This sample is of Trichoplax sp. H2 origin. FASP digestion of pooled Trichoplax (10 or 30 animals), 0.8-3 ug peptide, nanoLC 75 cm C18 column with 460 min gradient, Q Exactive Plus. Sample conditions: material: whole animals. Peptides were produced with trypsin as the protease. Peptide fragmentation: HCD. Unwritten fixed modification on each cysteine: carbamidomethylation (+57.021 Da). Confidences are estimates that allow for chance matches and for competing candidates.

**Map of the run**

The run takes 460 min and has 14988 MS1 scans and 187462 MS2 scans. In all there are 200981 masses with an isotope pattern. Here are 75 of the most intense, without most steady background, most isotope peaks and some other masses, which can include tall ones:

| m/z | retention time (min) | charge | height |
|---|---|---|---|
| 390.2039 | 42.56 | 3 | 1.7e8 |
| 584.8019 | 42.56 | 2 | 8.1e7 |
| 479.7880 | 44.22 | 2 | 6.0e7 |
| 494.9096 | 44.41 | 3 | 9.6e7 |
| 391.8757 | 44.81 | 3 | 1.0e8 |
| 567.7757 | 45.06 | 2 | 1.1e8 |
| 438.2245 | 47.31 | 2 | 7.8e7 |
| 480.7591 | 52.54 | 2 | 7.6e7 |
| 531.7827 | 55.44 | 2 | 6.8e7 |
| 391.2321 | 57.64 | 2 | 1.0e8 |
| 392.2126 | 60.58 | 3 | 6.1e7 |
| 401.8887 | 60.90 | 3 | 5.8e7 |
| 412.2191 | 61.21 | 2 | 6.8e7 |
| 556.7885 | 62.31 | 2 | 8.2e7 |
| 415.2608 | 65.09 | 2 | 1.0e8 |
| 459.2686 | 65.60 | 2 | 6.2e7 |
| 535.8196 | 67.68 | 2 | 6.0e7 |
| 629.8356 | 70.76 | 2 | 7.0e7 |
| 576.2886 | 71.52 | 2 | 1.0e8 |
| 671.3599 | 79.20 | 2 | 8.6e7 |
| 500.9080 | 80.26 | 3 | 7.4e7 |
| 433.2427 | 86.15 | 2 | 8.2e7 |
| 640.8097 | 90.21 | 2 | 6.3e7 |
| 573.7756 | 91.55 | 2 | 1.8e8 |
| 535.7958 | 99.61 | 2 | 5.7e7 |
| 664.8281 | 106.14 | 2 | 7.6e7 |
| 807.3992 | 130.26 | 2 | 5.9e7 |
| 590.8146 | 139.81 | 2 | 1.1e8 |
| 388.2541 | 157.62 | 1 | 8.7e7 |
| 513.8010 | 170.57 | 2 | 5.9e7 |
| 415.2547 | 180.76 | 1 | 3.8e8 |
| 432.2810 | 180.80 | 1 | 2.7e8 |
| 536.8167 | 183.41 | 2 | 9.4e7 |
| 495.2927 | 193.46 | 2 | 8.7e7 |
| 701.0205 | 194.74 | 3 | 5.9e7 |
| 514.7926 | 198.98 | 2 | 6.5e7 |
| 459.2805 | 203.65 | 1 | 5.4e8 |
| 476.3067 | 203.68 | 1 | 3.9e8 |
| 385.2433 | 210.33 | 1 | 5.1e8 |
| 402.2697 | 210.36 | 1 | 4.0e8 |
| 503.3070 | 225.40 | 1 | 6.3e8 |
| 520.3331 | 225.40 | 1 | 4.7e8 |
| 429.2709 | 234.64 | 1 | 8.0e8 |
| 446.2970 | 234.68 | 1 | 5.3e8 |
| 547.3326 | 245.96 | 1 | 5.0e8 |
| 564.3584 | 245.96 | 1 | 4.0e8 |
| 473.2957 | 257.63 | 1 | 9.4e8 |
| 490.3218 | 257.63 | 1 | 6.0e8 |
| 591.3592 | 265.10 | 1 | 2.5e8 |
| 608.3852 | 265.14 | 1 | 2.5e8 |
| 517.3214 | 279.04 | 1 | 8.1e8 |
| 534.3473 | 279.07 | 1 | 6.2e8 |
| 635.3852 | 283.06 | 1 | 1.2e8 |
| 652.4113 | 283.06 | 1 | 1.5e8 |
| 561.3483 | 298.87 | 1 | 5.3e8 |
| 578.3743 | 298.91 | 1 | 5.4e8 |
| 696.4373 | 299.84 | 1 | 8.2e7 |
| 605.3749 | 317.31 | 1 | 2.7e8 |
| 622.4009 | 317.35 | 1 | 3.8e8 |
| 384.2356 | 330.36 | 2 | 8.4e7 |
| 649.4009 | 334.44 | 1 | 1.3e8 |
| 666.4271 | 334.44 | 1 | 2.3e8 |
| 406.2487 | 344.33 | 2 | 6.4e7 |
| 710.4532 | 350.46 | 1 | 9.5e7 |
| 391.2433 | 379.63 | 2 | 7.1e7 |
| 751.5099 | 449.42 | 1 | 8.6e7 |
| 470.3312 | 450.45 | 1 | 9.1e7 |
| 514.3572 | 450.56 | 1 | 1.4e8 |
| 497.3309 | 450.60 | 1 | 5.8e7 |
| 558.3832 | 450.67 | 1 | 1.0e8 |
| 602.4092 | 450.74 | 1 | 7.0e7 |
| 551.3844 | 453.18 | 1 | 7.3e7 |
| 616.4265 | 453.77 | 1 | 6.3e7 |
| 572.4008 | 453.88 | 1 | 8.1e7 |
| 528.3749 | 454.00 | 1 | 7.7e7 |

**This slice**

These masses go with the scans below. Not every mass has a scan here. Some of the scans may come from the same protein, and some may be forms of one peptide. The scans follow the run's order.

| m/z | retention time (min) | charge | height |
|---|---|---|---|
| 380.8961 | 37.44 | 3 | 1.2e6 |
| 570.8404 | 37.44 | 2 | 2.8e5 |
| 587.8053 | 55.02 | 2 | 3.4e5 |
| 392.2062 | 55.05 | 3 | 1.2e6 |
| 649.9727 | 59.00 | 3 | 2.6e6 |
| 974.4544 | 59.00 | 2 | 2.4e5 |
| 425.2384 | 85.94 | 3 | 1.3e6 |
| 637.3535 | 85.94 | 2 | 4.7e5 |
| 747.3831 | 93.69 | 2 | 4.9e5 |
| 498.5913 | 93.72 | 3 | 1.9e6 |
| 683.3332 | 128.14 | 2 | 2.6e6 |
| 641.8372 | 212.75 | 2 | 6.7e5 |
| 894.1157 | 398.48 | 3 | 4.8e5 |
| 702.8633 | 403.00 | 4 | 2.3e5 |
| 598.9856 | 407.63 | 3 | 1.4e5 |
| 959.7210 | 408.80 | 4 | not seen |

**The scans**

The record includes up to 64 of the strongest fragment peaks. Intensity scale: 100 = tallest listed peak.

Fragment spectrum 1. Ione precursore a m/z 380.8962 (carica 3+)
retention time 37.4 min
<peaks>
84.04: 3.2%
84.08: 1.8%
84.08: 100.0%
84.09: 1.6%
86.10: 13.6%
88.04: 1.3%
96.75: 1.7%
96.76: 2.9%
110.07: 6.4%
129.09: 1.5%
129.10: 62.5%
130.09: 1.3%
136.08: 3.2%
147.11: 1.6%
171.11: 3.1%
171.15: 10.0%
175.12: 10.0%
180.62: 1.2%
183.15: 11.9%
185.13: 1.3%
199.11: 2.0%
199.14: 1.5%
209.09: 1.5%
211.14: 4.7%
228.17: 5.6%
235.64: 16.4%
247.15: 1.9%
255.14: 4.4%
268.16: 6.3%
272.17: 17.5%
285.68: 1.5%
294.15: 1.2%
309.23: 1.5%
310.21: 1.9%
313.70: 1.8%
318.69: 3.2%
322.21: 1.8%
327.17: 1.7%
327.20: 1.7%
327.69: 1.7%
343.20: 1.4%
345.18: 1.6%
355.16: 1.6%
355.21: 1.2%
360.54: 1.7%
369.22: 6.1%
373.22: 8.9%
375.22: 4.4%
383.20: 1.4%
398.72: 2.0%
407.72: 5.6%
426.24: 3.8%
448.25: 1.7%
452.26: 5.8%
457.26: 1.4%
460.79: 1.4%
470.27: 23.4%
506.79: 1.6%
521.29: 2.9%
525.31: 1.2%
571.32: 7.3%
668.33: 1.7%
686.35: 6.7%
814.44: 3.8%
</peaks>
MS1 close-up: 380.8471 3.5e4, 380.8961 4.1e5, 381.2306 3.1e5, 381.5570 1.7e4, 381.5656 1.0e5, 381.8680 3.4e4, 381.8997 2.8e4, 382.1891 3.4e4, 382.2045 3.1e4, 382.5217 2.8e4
Match: KVVKDTPTPR [almost certain, 99%]
Source protein: LEM-like domain-containing protein (TRIADDRAFT_52400, B3RIA0, Trichoplax adhaerens)
Assigned peaks: 84.08 immonium K-NH3, 470.27 y4, 272.17 y2, 235.64 y4++, 175.12 y1, 373.22 y3, 571.32 y5, 686.35 y6, 452.26 y4-H2O, 228.17 b2, 407.72 y7++, 211.14 b2-NH3, 255.14 y2-NH3, 375.22 p-NH3+++, 814.44 y7, 398.72 y7-H2O++, 310.21 b3-NH3, 327.20 b6-H2O++, 327.17 KDT-H2O internal, 668.33 y6-H2O, 448.25 y8-H2O++, 327.69 b6-NH3++, 506.79 y9++, 345.18 KDT internal, 285.68 b5++, 309.23 b3-H2O, 343.20 VKD internal, 457.26 y8++, 88.04 immonium D, 355.21 y3-H2O

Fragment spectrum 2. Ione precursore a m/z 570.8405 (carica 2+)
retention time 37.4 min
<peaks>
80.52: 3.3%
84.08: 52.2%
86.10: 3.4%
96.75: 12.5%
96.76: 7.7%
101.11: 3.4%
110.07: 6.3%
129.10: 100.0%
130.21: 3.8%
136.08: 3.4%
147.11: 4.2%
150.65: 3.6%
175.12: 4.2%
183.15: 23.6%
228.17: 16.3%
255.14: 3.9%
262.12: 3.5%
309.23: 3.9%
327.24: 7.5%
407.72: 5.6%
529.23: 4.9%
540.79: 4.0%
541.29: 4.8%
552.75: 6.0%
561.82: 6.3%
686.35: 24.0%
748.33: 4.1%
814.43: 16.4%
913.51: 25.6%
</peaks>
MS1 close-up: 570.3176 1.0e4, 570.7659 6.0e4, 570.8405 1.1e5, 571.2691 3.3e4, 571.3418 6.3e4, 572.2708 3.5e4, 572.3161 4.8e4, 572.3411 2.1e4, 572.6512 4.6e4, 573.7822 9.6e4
Same neutral mass as scan 1, in a different charge state and at about the same time. Shared peaks include that scan's b2, y1, y6, y7 and y7++.
Match: KVVKDTPTPR [highly likely, 90%]
Source protein: LEM-like domain-containing protein (TRIADDRAFT_52400, B3RIA0, Trichoplax adhaerens)
Assigned peaks: 84.08 immonium K-NH3, 913.51 y8, 686.35 y6, 814.43 y7, 228.17 b2, 327.24 b3, 407.72 y7++, 175.12 y1, 309.23 b3-H2O, 255.14 y2-NH3, 101.11 a1

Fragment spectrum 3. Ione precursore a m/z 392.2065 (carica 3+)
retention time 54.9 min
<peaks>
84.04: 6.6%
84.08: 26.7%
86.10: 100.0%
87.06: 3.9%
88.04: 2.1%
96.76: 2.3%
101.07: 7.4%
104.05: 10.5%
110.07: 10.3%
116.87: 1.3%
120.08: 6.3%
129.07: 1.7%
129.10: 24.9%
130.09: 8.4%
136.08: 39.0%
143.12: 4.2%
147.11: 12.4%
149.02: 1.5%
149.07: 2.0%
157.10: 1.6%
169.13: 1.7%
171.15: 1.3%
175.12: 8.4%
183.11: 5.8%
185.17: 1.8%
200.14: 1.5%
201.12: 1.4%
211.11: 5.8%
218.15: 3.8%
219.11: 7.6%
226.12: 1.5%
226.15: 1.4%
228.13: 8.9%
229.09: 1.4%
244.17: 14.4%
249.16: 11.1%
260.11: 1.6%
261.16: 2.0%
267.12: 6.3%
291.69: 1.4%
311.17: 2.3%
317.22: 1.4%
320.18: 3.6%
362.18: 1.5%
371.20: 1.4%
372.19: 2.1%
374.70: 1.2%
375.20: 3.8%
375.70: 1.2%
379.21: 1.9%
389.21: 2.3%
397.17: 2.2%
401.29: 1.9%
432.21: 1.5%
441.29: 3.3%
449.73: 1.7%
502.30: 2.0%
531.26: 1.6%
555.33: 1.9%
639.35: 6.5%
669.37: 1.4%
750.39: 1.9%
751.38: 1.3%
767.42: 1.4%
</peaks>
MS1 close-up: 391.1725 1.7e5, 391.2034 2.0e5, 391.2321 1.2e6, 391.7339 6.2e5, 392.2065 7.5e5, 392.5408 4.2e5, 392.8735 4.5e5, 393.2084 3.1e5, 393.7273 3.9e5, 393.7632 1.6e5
Match: LYMQHIQNK [almost certain, 99%]
Source protein: LEM-like domain-containing protein (TRIADDRAFT_52400, B3RIA0, Trichoplax adhaerens)
Assigned peaks: 86.10 immonium L/I, 136.08 immonium Y, 84.08 immonium K-NH3, 129.10 y1-H2O, 147.11 y1, 249.16 a2, 104.05 immonium M, 110.07 immonium H, 130.09 y1-NH3, 101.07 immonium Q, 84.04 immonium Q-NH3, 639.35 y5, 87.06 immonium N, 320.18 y5++, 389.21 y3, 397.17 MQH internal, 372.19 y3-NH3, 261.16 y2, 502.30 y4, 379.21 QHI internal, 750.39 y6-NH3, 449.73 y7++, 260.11 MQ internal, 531.26 y8++, 371.20 y3-H2O, 767.42 y6, 375.70 y6-NH3++

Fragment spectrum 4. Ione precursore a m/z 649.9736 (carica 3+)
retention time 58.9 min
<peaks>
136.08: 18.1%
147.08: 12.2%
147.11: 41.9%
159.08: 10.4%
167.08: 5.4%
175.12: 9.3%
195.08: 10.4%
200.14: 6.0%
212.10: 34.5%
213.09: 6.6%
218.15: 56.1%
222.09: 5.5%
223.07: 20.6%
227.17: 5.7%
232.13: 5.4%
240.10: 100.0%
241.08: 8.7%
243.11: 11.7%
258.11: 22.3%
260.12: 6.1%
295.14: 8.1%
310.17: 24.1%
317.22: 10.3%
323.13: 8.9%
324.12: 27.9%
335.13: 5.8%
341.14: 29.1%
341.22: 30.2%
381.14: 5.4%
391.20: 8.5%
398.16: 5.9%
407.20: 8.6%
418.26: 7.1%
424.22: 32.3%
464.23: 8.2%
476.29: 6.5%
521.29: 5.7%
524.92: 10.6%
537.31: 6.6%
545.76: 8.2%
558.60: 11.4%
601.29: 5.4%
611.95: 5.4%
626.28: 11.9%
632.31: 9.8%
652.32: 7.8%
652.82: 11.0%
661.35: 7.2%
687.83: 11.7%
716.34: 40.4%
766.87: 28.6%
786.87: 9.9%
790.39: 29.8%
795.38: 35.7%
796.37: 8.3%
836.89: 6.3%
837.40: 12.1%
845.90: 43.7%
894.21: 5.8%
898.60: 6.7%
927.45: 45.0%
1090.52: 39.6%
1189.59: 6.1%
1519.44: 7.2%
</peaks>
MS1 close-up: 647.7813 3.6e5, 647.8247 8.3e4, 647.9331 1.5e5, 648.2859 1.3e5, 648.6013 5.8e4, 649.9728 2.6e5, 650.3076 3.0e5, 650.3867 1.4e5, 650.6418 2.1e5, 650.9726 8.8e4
Match: EQTGTGANVYHENETVAK [almost certain, 99%]
Source protein: Vacuolar protein sorting-associated protein 26 (TRIADDRAFT_63173, B3RKP8, Trichoplax adhaerens)
Assigned peaks: 240.10 b2-H2O, 218.15 y2, 927.45 y8, 845.90 y16++, 147.11 y1, 716.34 y13++, 1090.52 y9, 795.38 y15++, 790.39 y7, 341.14 b3-H2O, 766.87 y14++, 258.11 b2, 136.08 immonium Y, 837.40 y16-H2O++ isotope, 687.83 y12++, 243.11 GAN internal, 652.82 y11++ isotope, 159.08 TG internal, 317.22 y3, 786.87 y15-NH3++, 241.08 b2-NH3, 464.23 y8++, 545.76 y9++, 652.32 y11++, 661.35 y6, 418.26 y4, 836.89 y16-H2O++, 260.12 TGT internal, 1189.59 y10, 200.14 y2-H2O, 398.16 b4-H2O

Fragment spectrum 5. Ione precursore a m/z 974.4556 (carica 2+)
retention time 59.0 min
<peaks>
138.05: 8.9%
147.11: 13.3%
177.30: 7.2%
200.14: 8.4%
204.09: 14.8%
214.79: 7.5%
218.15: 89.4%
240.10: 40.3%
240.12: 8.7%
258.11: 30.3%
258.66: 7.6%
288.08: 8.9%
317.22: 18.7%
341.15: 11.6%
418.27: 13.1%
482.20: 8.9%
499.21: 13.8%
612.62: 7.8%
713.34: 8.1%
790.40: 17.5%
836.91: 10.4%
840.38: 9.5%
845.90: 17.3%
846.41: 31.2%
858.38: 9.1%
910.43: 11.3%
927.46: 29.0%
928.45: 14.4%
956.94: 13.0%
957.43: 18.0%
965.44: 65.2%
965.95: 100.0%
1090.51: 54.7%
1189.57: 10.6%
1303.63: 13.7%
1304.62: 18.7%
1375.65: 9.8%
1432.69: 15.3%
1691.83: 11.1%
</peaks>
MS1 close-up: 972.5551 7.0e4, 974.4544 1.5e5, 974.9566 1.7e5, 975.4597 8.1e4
Same neutral mass as scan 4, at another charge and at about the same time. The peaks in common include that scan's y2, y3, y4, y7, y8, y9, y10 and y16++.
Match: EQTGTGANVYHENETVAK [almost certain, 99%]
Source protein: Vacuolar protein sorting-associated protein 26 (TRIADDRAFT_63173, B3RKP8, Trichoplax adhaerens)
Assigned peaks: 965.95 p-NH3++, 218.15 y2, 965.44 p-H2O++, 1090.51 y9, 240.10 b2-H2O, 846.41 y16++ isotope, 258.11 b2, 927.46 y8, 1304.62 y11 isotope, 317.22 y3, 790.40 y7, 845.90 y16++, 499.21 b5-H2O, 1303.63 y11, 147.11 y1, 418.27 y4, 341.15 b3-H2O, 910.43 y8-NH3, 1189.57 y10, 836.91 y16-H2O++, 840.38 b9-H2O, 858.38 b9, 200.14 y2-H2O

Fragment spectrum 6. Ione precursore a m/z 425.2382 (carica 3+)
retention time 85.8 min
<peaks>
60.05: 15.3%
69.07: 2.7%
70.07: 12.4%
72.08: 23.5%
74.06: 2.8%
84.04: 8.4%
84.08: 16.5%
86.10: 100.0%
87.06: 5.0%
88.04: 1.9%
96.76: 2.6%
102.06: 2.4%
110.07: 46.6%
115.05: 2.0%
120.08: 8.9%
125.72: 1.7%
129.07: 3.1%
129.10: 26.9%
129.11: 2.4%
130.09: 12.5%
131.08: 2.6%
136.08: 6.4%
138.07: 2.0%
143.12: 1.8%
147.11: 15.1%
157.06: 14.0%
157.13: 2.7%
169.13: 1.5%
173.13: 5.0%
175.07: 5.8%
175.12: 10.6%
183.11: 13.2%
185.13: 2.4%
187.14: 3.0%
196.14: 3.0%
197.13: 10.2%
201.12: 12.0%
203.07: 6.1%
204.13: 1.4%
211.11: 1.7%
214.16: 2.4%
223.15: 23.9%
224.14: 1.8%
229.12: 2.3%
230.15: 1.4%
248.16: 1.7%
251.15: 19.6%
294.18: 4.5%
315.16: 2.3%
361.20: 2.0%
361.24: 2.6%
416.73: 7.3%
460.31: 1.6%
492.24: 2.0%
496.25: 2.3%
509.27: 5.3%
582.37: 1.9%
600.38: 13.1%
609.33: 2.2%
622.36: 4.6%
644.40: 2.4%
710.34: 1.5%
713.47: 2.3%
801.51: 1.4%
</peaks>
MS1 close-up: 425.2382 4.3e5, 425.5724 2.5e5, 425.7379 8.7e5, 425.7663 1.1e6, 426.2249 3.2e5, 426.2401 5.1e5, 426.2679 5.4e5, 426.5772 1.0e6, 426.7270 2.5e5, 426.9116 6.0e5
Match: SDLAKDPSVLTK [almost certain, 99%]
Source protein: LEM-like domain-containing protein (TRIADDRAFT_52400, B3RIA0, Trichoplax adhaerens)
Assigned peaks: 86.10 immonium L/I, 129.10 y1-H2O, 72.08 immonium V, 84.08 immonium K-NH3, 60.05 a1, 147.11 y1, 130.09 y1-NH3, 70.07 immonium P, 203.07 b2, 175.07 a2, 74.06 y1++, 361.24 y3, 644.40 y6, 315.16 AKD internal, 88.04 immonium D, 248.16 y2, 460.31 y4, 230.15 y2-H2O

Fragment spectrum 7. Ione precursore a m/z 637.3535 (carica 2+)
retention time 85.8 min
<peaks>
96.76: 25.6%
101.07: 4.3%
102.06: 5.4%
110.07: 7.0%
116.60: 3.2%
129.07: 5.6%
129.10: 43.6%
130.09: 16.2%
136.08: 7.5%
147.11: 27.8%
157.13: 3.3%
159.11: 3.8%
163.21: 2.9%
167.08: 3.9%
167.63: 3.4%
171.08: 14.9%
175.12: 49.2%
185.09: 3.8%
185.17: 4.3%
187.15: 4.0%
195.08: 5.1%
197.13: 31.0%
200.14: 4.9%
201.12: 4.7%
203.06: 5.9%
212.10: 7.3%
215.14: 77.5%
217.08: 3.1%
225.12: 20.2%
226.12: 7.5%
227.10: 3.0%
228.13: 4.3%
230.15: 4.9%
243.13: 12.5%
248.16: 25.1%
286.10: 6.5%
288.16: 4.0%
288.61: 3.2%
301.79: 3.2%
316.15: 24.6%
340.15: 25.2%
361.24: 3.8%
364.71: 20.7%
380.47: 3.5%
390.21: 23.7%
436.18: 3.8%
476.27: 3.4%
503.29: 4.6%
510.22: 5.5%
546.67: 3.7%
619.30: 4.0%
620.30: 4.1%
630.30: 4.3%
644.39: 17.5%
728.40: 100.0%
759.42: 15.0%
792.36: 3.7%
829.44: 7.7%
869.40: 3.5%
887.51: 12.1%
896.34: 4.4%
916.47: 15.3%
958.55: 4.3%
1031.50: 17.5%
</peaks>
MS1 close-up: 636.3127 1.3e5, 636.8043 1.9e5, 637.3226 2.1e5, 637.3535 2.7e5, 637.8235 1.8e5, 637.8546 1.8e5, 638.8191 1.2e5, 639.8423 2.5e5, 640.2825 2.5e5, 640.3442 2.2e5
The same neutral mass as scan 6, at another charge and at about the same time. The peaks in common include that scan's b2, y1, y2, y3 and y6.
Match: SDLAKDPSVLTK [almost certain, 99%]
Source protein: LEM-like domain-containing protein (TRIADDRAFT_52400, B3RIA0, Trichoplax adhaerens)
Assigned peaks: 129.10 y1-H2O, 147.11 y1, 248.16 y2, 316.15 b3, 644.39 y6, 130.09 y1-NH3, 759.42 y7, 887.51 y8, 203.06 b2, 230.15 y2-H2O, 958.55 y9, 630.30 b6, 288.16 a3, 361.24 y3
Another precursor seems to contribute: EIDSTPQISQR, charge 2, m/z 637.32; its peaks: 175.12 y1, 243.13 b2, 390.21 y3, 503.29 y4, 728.40 y6, 1031.50 y9

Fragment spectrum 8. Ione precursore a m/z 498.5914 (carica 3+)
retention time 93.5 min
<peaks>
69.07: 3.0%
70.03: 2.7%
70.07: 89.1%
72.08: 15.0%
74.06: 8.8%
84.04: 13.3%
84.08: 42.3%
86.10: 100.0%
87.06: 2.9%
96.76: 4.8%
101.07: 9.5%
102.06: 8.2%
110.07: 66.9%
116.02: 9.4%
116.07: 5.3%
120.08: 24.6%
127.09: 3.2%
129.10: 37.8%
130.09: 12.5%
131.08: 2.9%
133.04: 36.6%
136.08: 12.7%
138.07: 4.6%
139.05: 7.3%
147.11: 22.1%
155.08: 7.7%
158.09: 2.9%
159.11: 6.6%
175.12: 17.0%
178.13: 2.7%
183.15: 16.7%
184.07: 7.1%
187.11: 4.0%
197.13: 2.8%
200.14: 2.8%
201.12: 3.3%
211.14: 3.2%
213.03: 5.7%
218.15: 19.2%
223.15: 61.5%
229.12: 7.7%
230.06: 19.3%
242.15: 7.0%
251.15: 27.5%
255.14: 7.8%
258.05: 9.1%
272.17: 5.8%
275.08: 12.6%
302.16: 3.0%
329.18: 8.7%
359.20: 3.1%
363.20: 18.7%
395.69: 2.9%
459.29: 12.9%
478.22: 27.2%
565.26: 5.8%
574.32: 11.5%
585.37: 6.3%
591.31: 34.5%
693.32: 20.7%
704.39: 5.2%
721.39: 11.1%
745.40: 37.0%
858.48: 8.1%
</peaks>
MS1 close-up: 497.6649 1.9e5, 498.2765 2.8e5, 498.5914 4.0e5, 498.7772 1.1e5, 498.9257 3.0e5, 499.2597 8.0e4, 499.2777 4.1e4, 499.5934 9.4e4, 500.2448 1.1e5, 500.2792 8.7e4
Match: KYDSAAGPIIDSTR [almost certain, 99%]
Source protein: LEM-like domain-containing protein (TRIADDRAFT_52400, B3RIA0, Trichoplax adhaerens)
Assigned peaks: 86.10 immonium L/I, 70.07 immonium P, 84.08 immonium K-NH3, 591.31 y5, 478.22 y4, 693.32 b7, 363.20 y3, 175.12 y1, 136.08 immonium Y, 74.06 immonium T, 565.26 b5, 704.39 y6, 158.09 y1-NH3, 395.69 b8++

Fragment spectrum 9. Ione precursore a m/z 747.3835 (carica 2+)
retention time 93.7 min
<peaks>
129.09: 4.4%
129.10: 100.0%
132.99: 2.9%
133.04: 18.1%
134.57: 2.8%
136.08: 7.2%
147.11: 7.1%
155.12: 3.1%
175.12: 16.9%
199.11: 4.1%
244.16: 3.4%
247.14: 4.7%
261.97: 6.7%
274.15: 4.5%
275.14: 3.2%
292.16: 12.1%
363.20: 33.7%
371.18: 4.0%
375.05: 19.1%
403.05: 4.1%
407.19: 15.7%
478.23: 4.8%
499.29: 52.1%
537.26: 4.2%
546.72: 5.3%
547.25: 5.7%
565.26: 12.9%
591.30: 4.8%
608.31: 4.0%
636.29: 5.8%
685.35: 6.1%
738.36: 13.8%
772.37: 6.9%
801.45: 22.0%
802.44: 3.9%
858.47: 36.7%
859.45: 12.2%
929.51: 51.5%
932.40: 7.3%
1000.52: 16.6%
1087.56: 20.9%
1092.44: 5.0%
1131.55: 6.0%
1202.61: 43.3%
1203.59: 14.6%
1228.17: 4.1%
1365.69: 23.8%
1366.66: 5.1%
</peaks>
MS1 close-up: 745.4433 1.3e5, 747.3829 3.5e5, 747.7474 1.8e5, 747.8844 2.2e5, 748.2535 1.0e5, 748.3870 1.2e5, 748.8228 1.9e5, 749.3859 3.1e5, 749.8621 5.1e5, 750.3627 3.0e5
Same neutral mass as scan 8, at another charge and at about the same time. Shared peaks include scan 8's b5, y1, y3, y4 and y5.
Match: KYDSAAGPIIDSTR [almost certain, 99%]
Source protein: LEM-like domain-containing protein (TRIADDRAFT_52400, B3RIA0, Trichoplax adhaerens)
Assigned peaks: 929.51 y9, 1202.61 y12, 858.47 y8, 363.20 y3, 1365.69 y13, 801.45 y7, 1087.56 y11, 175.12 y1, 1000.52 y10, 407.19 b3, 738.36 p-H2O++, 565.26 b5, 292.16 b2, 136.08 immonium Y, 772.37 b8-H2O, 1131.55 b11, 636.29 b6, 547.25 b5-H2O, 591.30 y5, 478.23 y4, 274.15 b2-H2O, 537.26 a5, 275.14 b2-NH3

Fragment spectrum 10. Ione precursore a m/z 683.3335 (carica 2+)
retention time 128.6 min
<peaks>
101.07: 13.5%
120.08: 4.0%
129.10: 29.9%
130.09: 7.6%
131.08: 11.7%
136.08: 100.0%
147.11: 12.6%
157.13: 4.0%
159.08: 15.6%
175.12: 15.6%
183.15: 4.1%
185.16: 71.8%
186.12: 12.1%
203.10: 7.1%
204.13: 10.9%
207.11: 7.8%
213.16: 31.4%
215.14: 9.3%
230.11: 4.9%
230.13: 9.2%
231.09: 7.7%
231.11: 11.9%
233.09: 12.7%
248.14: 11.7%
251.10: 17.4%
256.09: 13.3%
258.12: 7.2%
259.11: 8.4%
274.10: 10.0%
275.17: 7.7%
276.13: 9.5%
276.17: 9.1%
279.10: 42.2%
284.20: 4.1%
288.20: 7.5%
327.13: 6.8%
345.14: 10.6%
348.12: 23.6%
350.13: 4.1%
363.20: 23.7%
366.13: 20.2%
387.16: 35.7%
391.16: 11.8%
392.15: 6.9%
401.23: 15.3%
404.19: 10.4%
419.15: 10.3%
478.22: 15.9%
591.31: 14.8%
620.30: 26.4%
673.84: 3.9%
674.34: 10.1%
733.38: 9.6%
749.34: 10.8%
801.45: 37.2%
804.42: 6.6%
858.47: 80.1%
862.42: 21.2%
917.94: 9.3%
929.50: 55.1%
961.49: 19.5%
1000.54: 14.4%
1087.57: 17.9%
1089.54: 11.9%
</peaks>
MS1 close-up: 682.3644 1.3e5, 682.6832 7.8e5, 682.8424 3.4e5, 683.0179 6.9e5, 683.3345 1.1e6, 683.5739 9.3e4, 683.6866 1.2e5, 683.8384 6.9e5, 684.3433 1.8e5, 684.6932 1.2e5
Relative to scan 8, this peptide measures about 128.10 Da lighter. Recurring here: scan 8's y1, y3, y4 and y5.
Match: YDSAAGPIIDSTR [almost certain, 99%]
Source protein: LEM-like domain-containing protein (TRIADDRAFT_52400, B3RIA0, Trichoplax adhaerens)
Assigned peaks: 136.08 immonium Y, 858.47 y8, 929.50 y9, 279.10 b2, 801.45 y7, 363.20 y3, 348.12 b3-H2O, 366.13 b3, 1087.57 y11, 251.10 a2, 478.22 y4, 175.12 y1, 159.08 SA internal, 401.23 y7++, 591.31 y5, 1000.54 y10, 256.09 DSA-H2O internal, 131.08 SA-CO internal, 345.14 DSAA internal, 419.15 b4-H2O, 674.34 p-H2O++, 274.10 DSA internal, 276.17 y2

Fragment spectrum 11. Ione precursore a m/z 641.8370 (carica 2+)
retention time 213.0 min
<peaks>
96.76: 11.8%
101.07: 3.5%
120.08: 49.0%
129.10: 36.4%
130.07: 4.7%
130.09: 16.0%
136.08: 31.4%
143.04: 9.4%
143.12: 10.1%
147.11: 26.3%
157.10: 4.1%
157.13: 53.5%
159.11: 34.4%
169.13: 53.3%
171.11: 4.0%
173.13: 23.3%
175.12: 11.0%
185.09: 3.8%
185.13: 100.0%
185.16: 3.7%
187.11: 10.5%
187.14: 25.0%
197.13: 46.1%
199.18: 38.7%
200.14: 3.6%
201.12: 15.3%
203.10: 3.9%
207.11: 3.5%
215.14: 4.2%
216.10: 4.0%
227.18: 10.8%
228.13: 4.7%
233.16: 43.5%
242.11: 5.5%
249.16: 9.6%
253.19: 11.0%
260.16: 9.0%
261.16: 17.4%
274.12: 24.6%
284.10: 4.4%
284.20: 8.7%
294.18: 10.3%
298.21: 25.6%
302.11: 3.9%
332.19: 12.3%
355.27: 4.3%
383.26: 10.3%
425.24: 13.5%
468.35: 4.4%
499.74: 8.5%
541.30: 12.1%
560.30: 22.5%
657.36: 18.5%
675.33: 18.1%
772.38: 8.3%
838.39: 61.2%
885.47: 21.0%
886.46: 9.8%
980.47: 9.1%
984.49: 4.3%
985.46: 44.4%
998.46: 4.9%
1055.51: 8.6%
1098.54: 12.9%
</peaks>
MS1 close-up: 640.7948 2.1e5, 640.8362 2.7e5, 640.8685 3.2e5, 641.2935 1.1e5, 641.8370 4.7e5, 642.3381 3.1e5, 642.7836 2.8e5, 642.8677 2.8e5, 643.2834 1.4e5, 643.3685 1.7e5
Match: LALFYDGENIK [almost certain, 99%]
Source protein: Vacuolar protein sorting-associated protein 26 (TRIADDRAFT_63173, B3RKP8, Trichoplax adhaerens)
Assigned peaks: 185.13 b2, 838.39 y7, 157.13 a2, 120.08 immonium F, 985.46 y8, 233.16 LF-CO internal, 129.10 y1-H2O, 136.08 immonium Y, 147.11 y1, 298.21 b3, 560.30 y5, 675.33 y6, 261.16 LF internal, 130.09 y1-NH3, 1098.54 y9, 332.19 ALF internal, 228.13 NI internal, 200.14 NI-CO internal

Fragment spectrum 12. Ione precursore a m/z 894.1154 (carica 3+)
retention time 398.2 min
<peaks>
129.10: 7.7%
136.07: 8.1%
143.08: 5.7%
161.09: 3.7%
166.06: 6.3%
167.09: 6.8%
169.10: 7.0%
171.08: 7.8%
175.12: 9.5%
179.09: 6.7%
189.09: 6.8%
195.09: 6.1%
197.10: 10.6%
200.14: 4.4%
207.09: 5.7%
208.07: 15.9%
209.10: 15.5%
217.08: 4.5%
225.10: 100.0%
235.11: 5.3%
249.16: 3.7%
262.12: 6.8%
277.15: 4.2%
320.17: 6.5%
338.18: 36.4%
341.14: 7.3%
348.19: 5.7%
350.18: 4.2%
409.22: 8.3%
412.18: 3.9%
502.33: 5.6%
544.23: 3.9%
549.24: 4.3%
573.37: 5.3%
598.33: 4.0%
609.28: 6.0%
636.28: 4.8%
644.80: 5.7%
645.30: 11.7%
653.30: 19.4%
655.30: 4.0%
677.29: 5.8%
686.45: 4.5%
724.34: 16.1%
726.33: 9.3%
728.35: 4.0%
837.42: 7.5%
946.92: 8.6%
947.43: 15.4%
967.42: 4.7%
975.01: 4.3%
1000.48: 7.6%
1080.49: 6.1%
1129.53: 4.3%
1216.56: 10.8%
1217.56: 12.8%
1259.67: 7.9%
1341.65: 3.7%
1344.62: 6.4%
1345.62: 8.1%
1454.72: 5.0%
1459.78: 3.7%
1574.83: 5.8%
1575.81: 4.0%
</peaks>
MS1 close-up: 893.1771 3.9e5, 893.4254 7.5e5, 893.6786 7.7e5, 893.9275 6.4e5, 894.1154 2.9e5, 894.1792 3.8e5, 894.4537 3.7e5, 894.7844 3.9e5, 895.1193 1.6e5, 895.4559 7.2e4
Match: STDTNNVFNIDSLSDEELLANLKK [highly likely, 90%]
Source protein: LEM-like domain-containing protein (TRIADDRAFT_52400, B3RIA0, Trichoplax adhaerens)
Assigned peaks: 1259.67 y11, 171.08 b2-H2O, 129.10 y1-H2O, 189.09 b2, 1574.83 y14, 502.33 y4, 573.37 y5, 686.45 y6, 975.01 y17++, 1459.78 y13, 161.09 a2

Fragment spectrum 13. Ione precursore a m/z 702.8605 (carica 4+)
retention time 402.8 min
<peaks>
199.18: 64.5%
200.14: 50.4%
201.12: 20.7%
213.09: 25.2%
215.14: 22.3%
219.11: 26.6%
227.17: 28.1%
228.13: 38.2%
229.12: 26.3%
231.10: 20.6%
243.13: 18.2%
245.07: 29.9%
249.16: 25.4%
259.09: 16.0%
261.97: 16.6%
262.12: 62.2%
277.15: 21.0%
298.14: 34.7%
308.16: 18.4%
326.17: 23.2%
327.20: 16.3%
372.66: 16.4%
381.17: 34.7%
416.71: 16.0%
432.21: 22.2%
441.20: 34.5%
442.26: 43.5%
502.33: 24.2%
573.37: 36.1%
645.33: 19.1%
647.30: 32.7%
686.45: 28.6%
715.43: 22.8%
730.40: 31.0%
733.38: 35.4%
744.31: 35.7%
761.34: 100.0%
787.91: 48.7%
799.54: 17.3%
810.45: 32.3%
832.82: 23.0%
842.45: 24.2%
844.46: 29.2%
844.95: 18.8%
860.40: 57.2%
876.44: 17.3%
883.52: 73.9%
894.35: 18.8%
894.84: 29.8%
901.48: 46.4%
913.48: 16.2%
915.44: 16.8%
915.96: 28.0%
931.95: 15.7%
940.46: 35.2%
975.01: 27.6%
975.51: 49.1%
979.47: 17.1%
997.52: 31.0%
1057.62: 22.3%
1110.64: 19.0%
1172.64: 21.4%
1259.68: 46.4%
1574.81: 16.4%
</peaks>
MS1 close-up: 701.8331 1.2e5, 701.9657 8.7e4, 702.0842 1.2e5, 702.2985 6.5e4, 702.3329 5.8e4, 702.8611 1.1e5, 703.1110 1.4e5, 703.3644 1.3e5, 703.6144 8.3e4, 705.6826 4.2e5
Compared with scan 12, this peptide measures about 128.09 Da heavier. Recurring here: that scan's y4, y5, y6, y11, y14 and y17++.
Match: KSTDTNNVFNIDSLSDEELLANLKK [almost certain, 99%]
Source protein: LEM-like domain-containing protein (TRIADDRAFT_52400, B3RIA0, Trichoplax adhaerens)
Assigned peaks: 761.34 b7, 860.40 b8, 975.51 y17++ isotope, 787.91 y14++, 1259.68 y11, 901.48 y16++, 573.37 y5, 744.31 b7-NH3, 381.17 b7++, 647.30 b6, 730.40 y13++, 844.46 y15++, 686.45 y6, 975.01 y17++, 502.33 y4, 1057.62 y9, 432.21 b4, 1172.64 y10, 799.54 y7, 372.66 b7-NH3++, 1574.81 y14

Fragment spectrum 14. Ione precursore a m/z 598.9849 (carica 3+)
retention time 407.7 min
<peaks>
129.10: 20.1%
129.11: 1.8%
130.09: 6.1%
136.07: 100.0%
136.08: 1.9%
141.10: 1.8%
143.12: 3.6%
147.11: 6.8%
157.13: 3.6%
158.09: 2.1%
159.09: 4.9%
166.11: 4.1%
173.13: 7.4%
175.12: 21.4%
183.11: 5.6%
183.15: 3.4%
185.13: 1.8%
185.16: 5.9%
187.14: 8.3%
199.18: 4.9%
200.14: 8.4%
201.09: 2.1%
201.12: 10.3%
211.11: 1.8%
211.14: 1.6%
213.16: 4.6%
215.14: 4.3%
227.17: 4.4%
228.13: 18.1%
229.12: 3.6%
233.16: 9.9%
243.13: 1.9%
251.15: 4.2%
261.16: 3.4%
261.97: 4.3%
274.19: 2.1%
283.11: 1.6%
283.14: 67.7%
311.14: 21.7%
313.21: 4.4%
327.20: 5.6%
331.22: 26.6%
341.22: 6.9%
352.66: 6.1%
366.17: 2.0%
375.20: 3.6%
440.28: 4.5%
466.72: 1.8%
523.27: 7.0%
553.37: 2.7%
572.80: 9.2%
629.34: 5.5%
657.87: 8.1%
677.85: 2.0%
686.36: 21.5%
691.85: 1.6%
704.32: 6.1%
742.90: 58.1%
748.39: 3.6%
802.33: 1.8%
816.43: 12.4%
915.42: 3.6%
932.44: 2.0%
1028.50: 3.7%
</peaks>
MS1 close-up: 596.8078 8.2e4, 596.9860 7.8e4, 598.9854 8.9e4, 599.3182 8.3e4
Match: YFLNLVLIDEEDRR [almost certain, 99%]
Source protein: Vacuolar protein sorting-associated protein 26 (TRIADDRAFT_63173, B3RKP8, Trichoplax adhaerens)
Assigned peaks: 136.07 immonium Y, 283.14 a2, 742.90 y12++, 331.22 y2, 311.14 b2, 686.36 y11++, 175.12 y1, 228.13 LN internal, 816.43 y13++, 201.12 ID-CO internal, 233.16 FL-CO internal, 572.80 y9++, 200.14 LN-CO internal, 523.27 y8++, 341.22 LNL internal, 352.66 y5++, 704.32 y5, 185.16 LV-CO internal, 327.20 NLV internal, 629.34 y10++, 199.18 LI-CO internal, 213.16 LV internal, 440.28 LNLV internal, 227.17 LI internal, 313.21 y2-H2O, 166.11 y2++, 1028.50 y8-NH3, 915.42 y7-NH3, 375.20 FLN internal, 229.12 ID internal, 261.16 FL internal, 158.09 y1-NH3, 932.44 y7, 677.85 y11-NH3++, 802.33 y6-NH3, 466.72 y7++

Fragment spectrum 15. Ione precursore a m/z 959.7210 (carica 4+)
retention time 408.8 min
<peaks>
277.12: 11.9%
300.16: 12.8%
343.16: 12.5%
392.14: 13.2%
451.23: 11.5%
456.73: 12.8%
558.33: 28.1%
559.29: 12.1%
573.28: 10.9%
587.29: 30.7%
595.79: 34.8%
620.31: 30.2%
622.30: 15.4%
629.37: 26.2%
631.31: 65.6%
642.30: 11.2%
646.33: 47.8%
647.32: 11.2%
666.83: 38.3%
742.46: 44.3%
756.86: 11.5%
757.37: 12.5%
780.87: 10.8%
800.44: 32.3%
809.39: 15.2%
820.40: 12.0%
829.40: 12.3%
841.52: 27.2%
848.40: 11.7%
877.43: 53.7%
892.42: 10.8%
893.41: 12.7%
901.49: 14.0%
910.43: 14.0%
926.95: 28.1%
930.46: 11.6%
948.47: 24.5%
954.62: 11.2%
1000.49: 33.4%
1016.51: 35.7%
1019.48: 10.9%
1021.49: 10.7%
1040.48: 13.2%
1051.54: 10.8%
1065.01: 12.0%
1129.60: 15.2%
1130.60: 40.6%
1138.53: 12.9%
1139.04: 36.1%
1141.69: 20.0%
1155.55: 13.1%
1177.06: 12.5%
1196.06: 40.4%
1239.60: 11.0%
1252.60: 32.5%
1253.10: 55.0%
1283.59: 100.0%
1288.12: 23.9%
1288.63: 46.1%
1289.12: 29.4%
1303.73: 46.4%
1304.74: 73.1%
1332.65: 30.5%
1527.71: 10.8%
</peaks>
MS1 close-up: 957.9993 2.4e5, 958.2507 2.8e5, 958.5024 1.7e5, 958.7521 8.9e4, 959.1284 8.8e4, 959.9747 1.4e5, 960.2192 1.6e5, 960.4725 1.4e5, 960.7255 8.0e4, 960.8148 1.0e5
Match: ELAHPGELTQNAAIDFEFVNVEKPFETYSGNNVR [almost certain, 99%]
Source protein: Vacuolar protein sorting-associated protein 26 (TRIADDRAFT_63173, B3RKP8, Trichoplax adhaerens)
Assigned peaks: 1283.59 y11, 631.31 b12++, 1253.10 y21++ isotope, 877.43 y15++, 646.33 y6, 1288.63 y22++ isotope, 1196.06 y20++, 666.83 b13++, 595.79 b11++, 1000.49 y17++, 1252.60 y21++, 587.29 b6-H2O, 1332.65 b13, 926.95 y16++, 948.47 b9, 1288.12 y22++, 622.30 b12-H2O++, 809.39 y7, 910.43 y8, 392.14 DFE internal, 1138.53 y19++, 300.16 GEL internal, 893.41 y8-NH3, 343.16 NVE internal, 559.29 y5, 1065.01 y18++, 820.40 y14++, 277.12 FE internal, 930.46 b9-H2O, 451.23 b4, 642.30 y11++, 780.87 b15++, 892.42 y8-H2O

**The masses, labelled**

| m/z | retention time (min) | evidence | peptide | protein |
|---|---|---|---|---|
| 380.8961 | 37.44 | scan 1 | KVVKDTPTPR | LEM-like domain-containing protein (B3RIA0) |
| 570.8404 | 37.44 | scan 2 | KVVKDTPTPR | LEM-like domain-containing protein (B3RIA0) |
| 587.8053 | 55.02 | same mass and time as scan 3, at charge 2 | LYMQHIQNK | LEM-like domain-containing protein (B3RIA0) |
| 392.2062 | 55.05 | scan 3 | LYMQHIQNK | LEM-like domain-containing protein (B3RIA0) |
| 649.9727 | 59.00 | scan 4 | EQTGTGANVYHENETVAK | Vacuolar protein sorting-associated protein 26 (B3RKP8) |
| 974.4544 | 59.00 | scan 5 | EQTGTGANVYHENETVAK | Vacuolar protein sorting-associated protein 26 (B3RKP8) |
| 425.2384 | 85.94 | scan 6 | SDLAKDPSVLTK | LEM-like domain-containing protein (B3RIA0) |
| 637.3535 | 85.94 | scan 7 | SDLAKDPSVLTK | LEM-like domain-containing protein (B3RIA0) |
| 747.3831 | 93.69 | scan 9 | KYDSAAGPIIDSTR | LEM-like domain-containing protein (B3RIA0) |
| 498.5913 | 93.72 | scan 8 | KYDSAAGPIIDSTR | LEM-like domain-containing protein (B3RIA0) |
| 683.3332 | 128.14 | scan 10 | YDSAAGPIIDSTR | LEM-like domain-containing protein (B3RIA0) |
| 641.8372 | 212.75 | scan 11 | LALFYDGENIK | Vacuolar protein sorting-associated protein 26 (B3RKP8) |
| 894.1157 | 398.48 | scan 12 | STDTNNVFNIDSLSDEELLANLKK | LEM-like domain-containing protein (B3RIA0) |
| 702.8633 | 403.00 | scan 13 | KSTDTNNVFNIDSLSDEELLANLKK | LEM-like domain-containing protein (B3RIA0) |
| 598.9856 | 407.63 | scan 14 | YFLNLVLIDEEDRR | Vacuolar protein sorting-associated protein 26 (B3RKP8) |
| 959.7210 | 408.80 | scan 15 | ELAHPGELTQNAAIDFEFVNVEKPFETYSGNNVR | Vacuolar protein sorting-associated protein 26 (B3RKP8) |

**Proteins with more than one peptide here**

- Scans 1, 2, 3, 6, 7, 8, 9, 10, 12 and 13: 7 peptides of LEM-like domain-containing protein (TRIADDRAFT_52400, B3RIA0, Trichoplax adhaerens). These scans cover residues 3-14, 41-49, 87-124 and 161-170 of its 258 residues.
- Scans 4, 5, 11, 14 and 15: 4 peptides of Vacuolar protein sorting-associated protein 26 (TRIADDRAFT_63173, B3RKP8, Trichoplax adhaerens). These scans cover residues 36-46, 85-118, 206-223 and 263-276 of its 302 residues.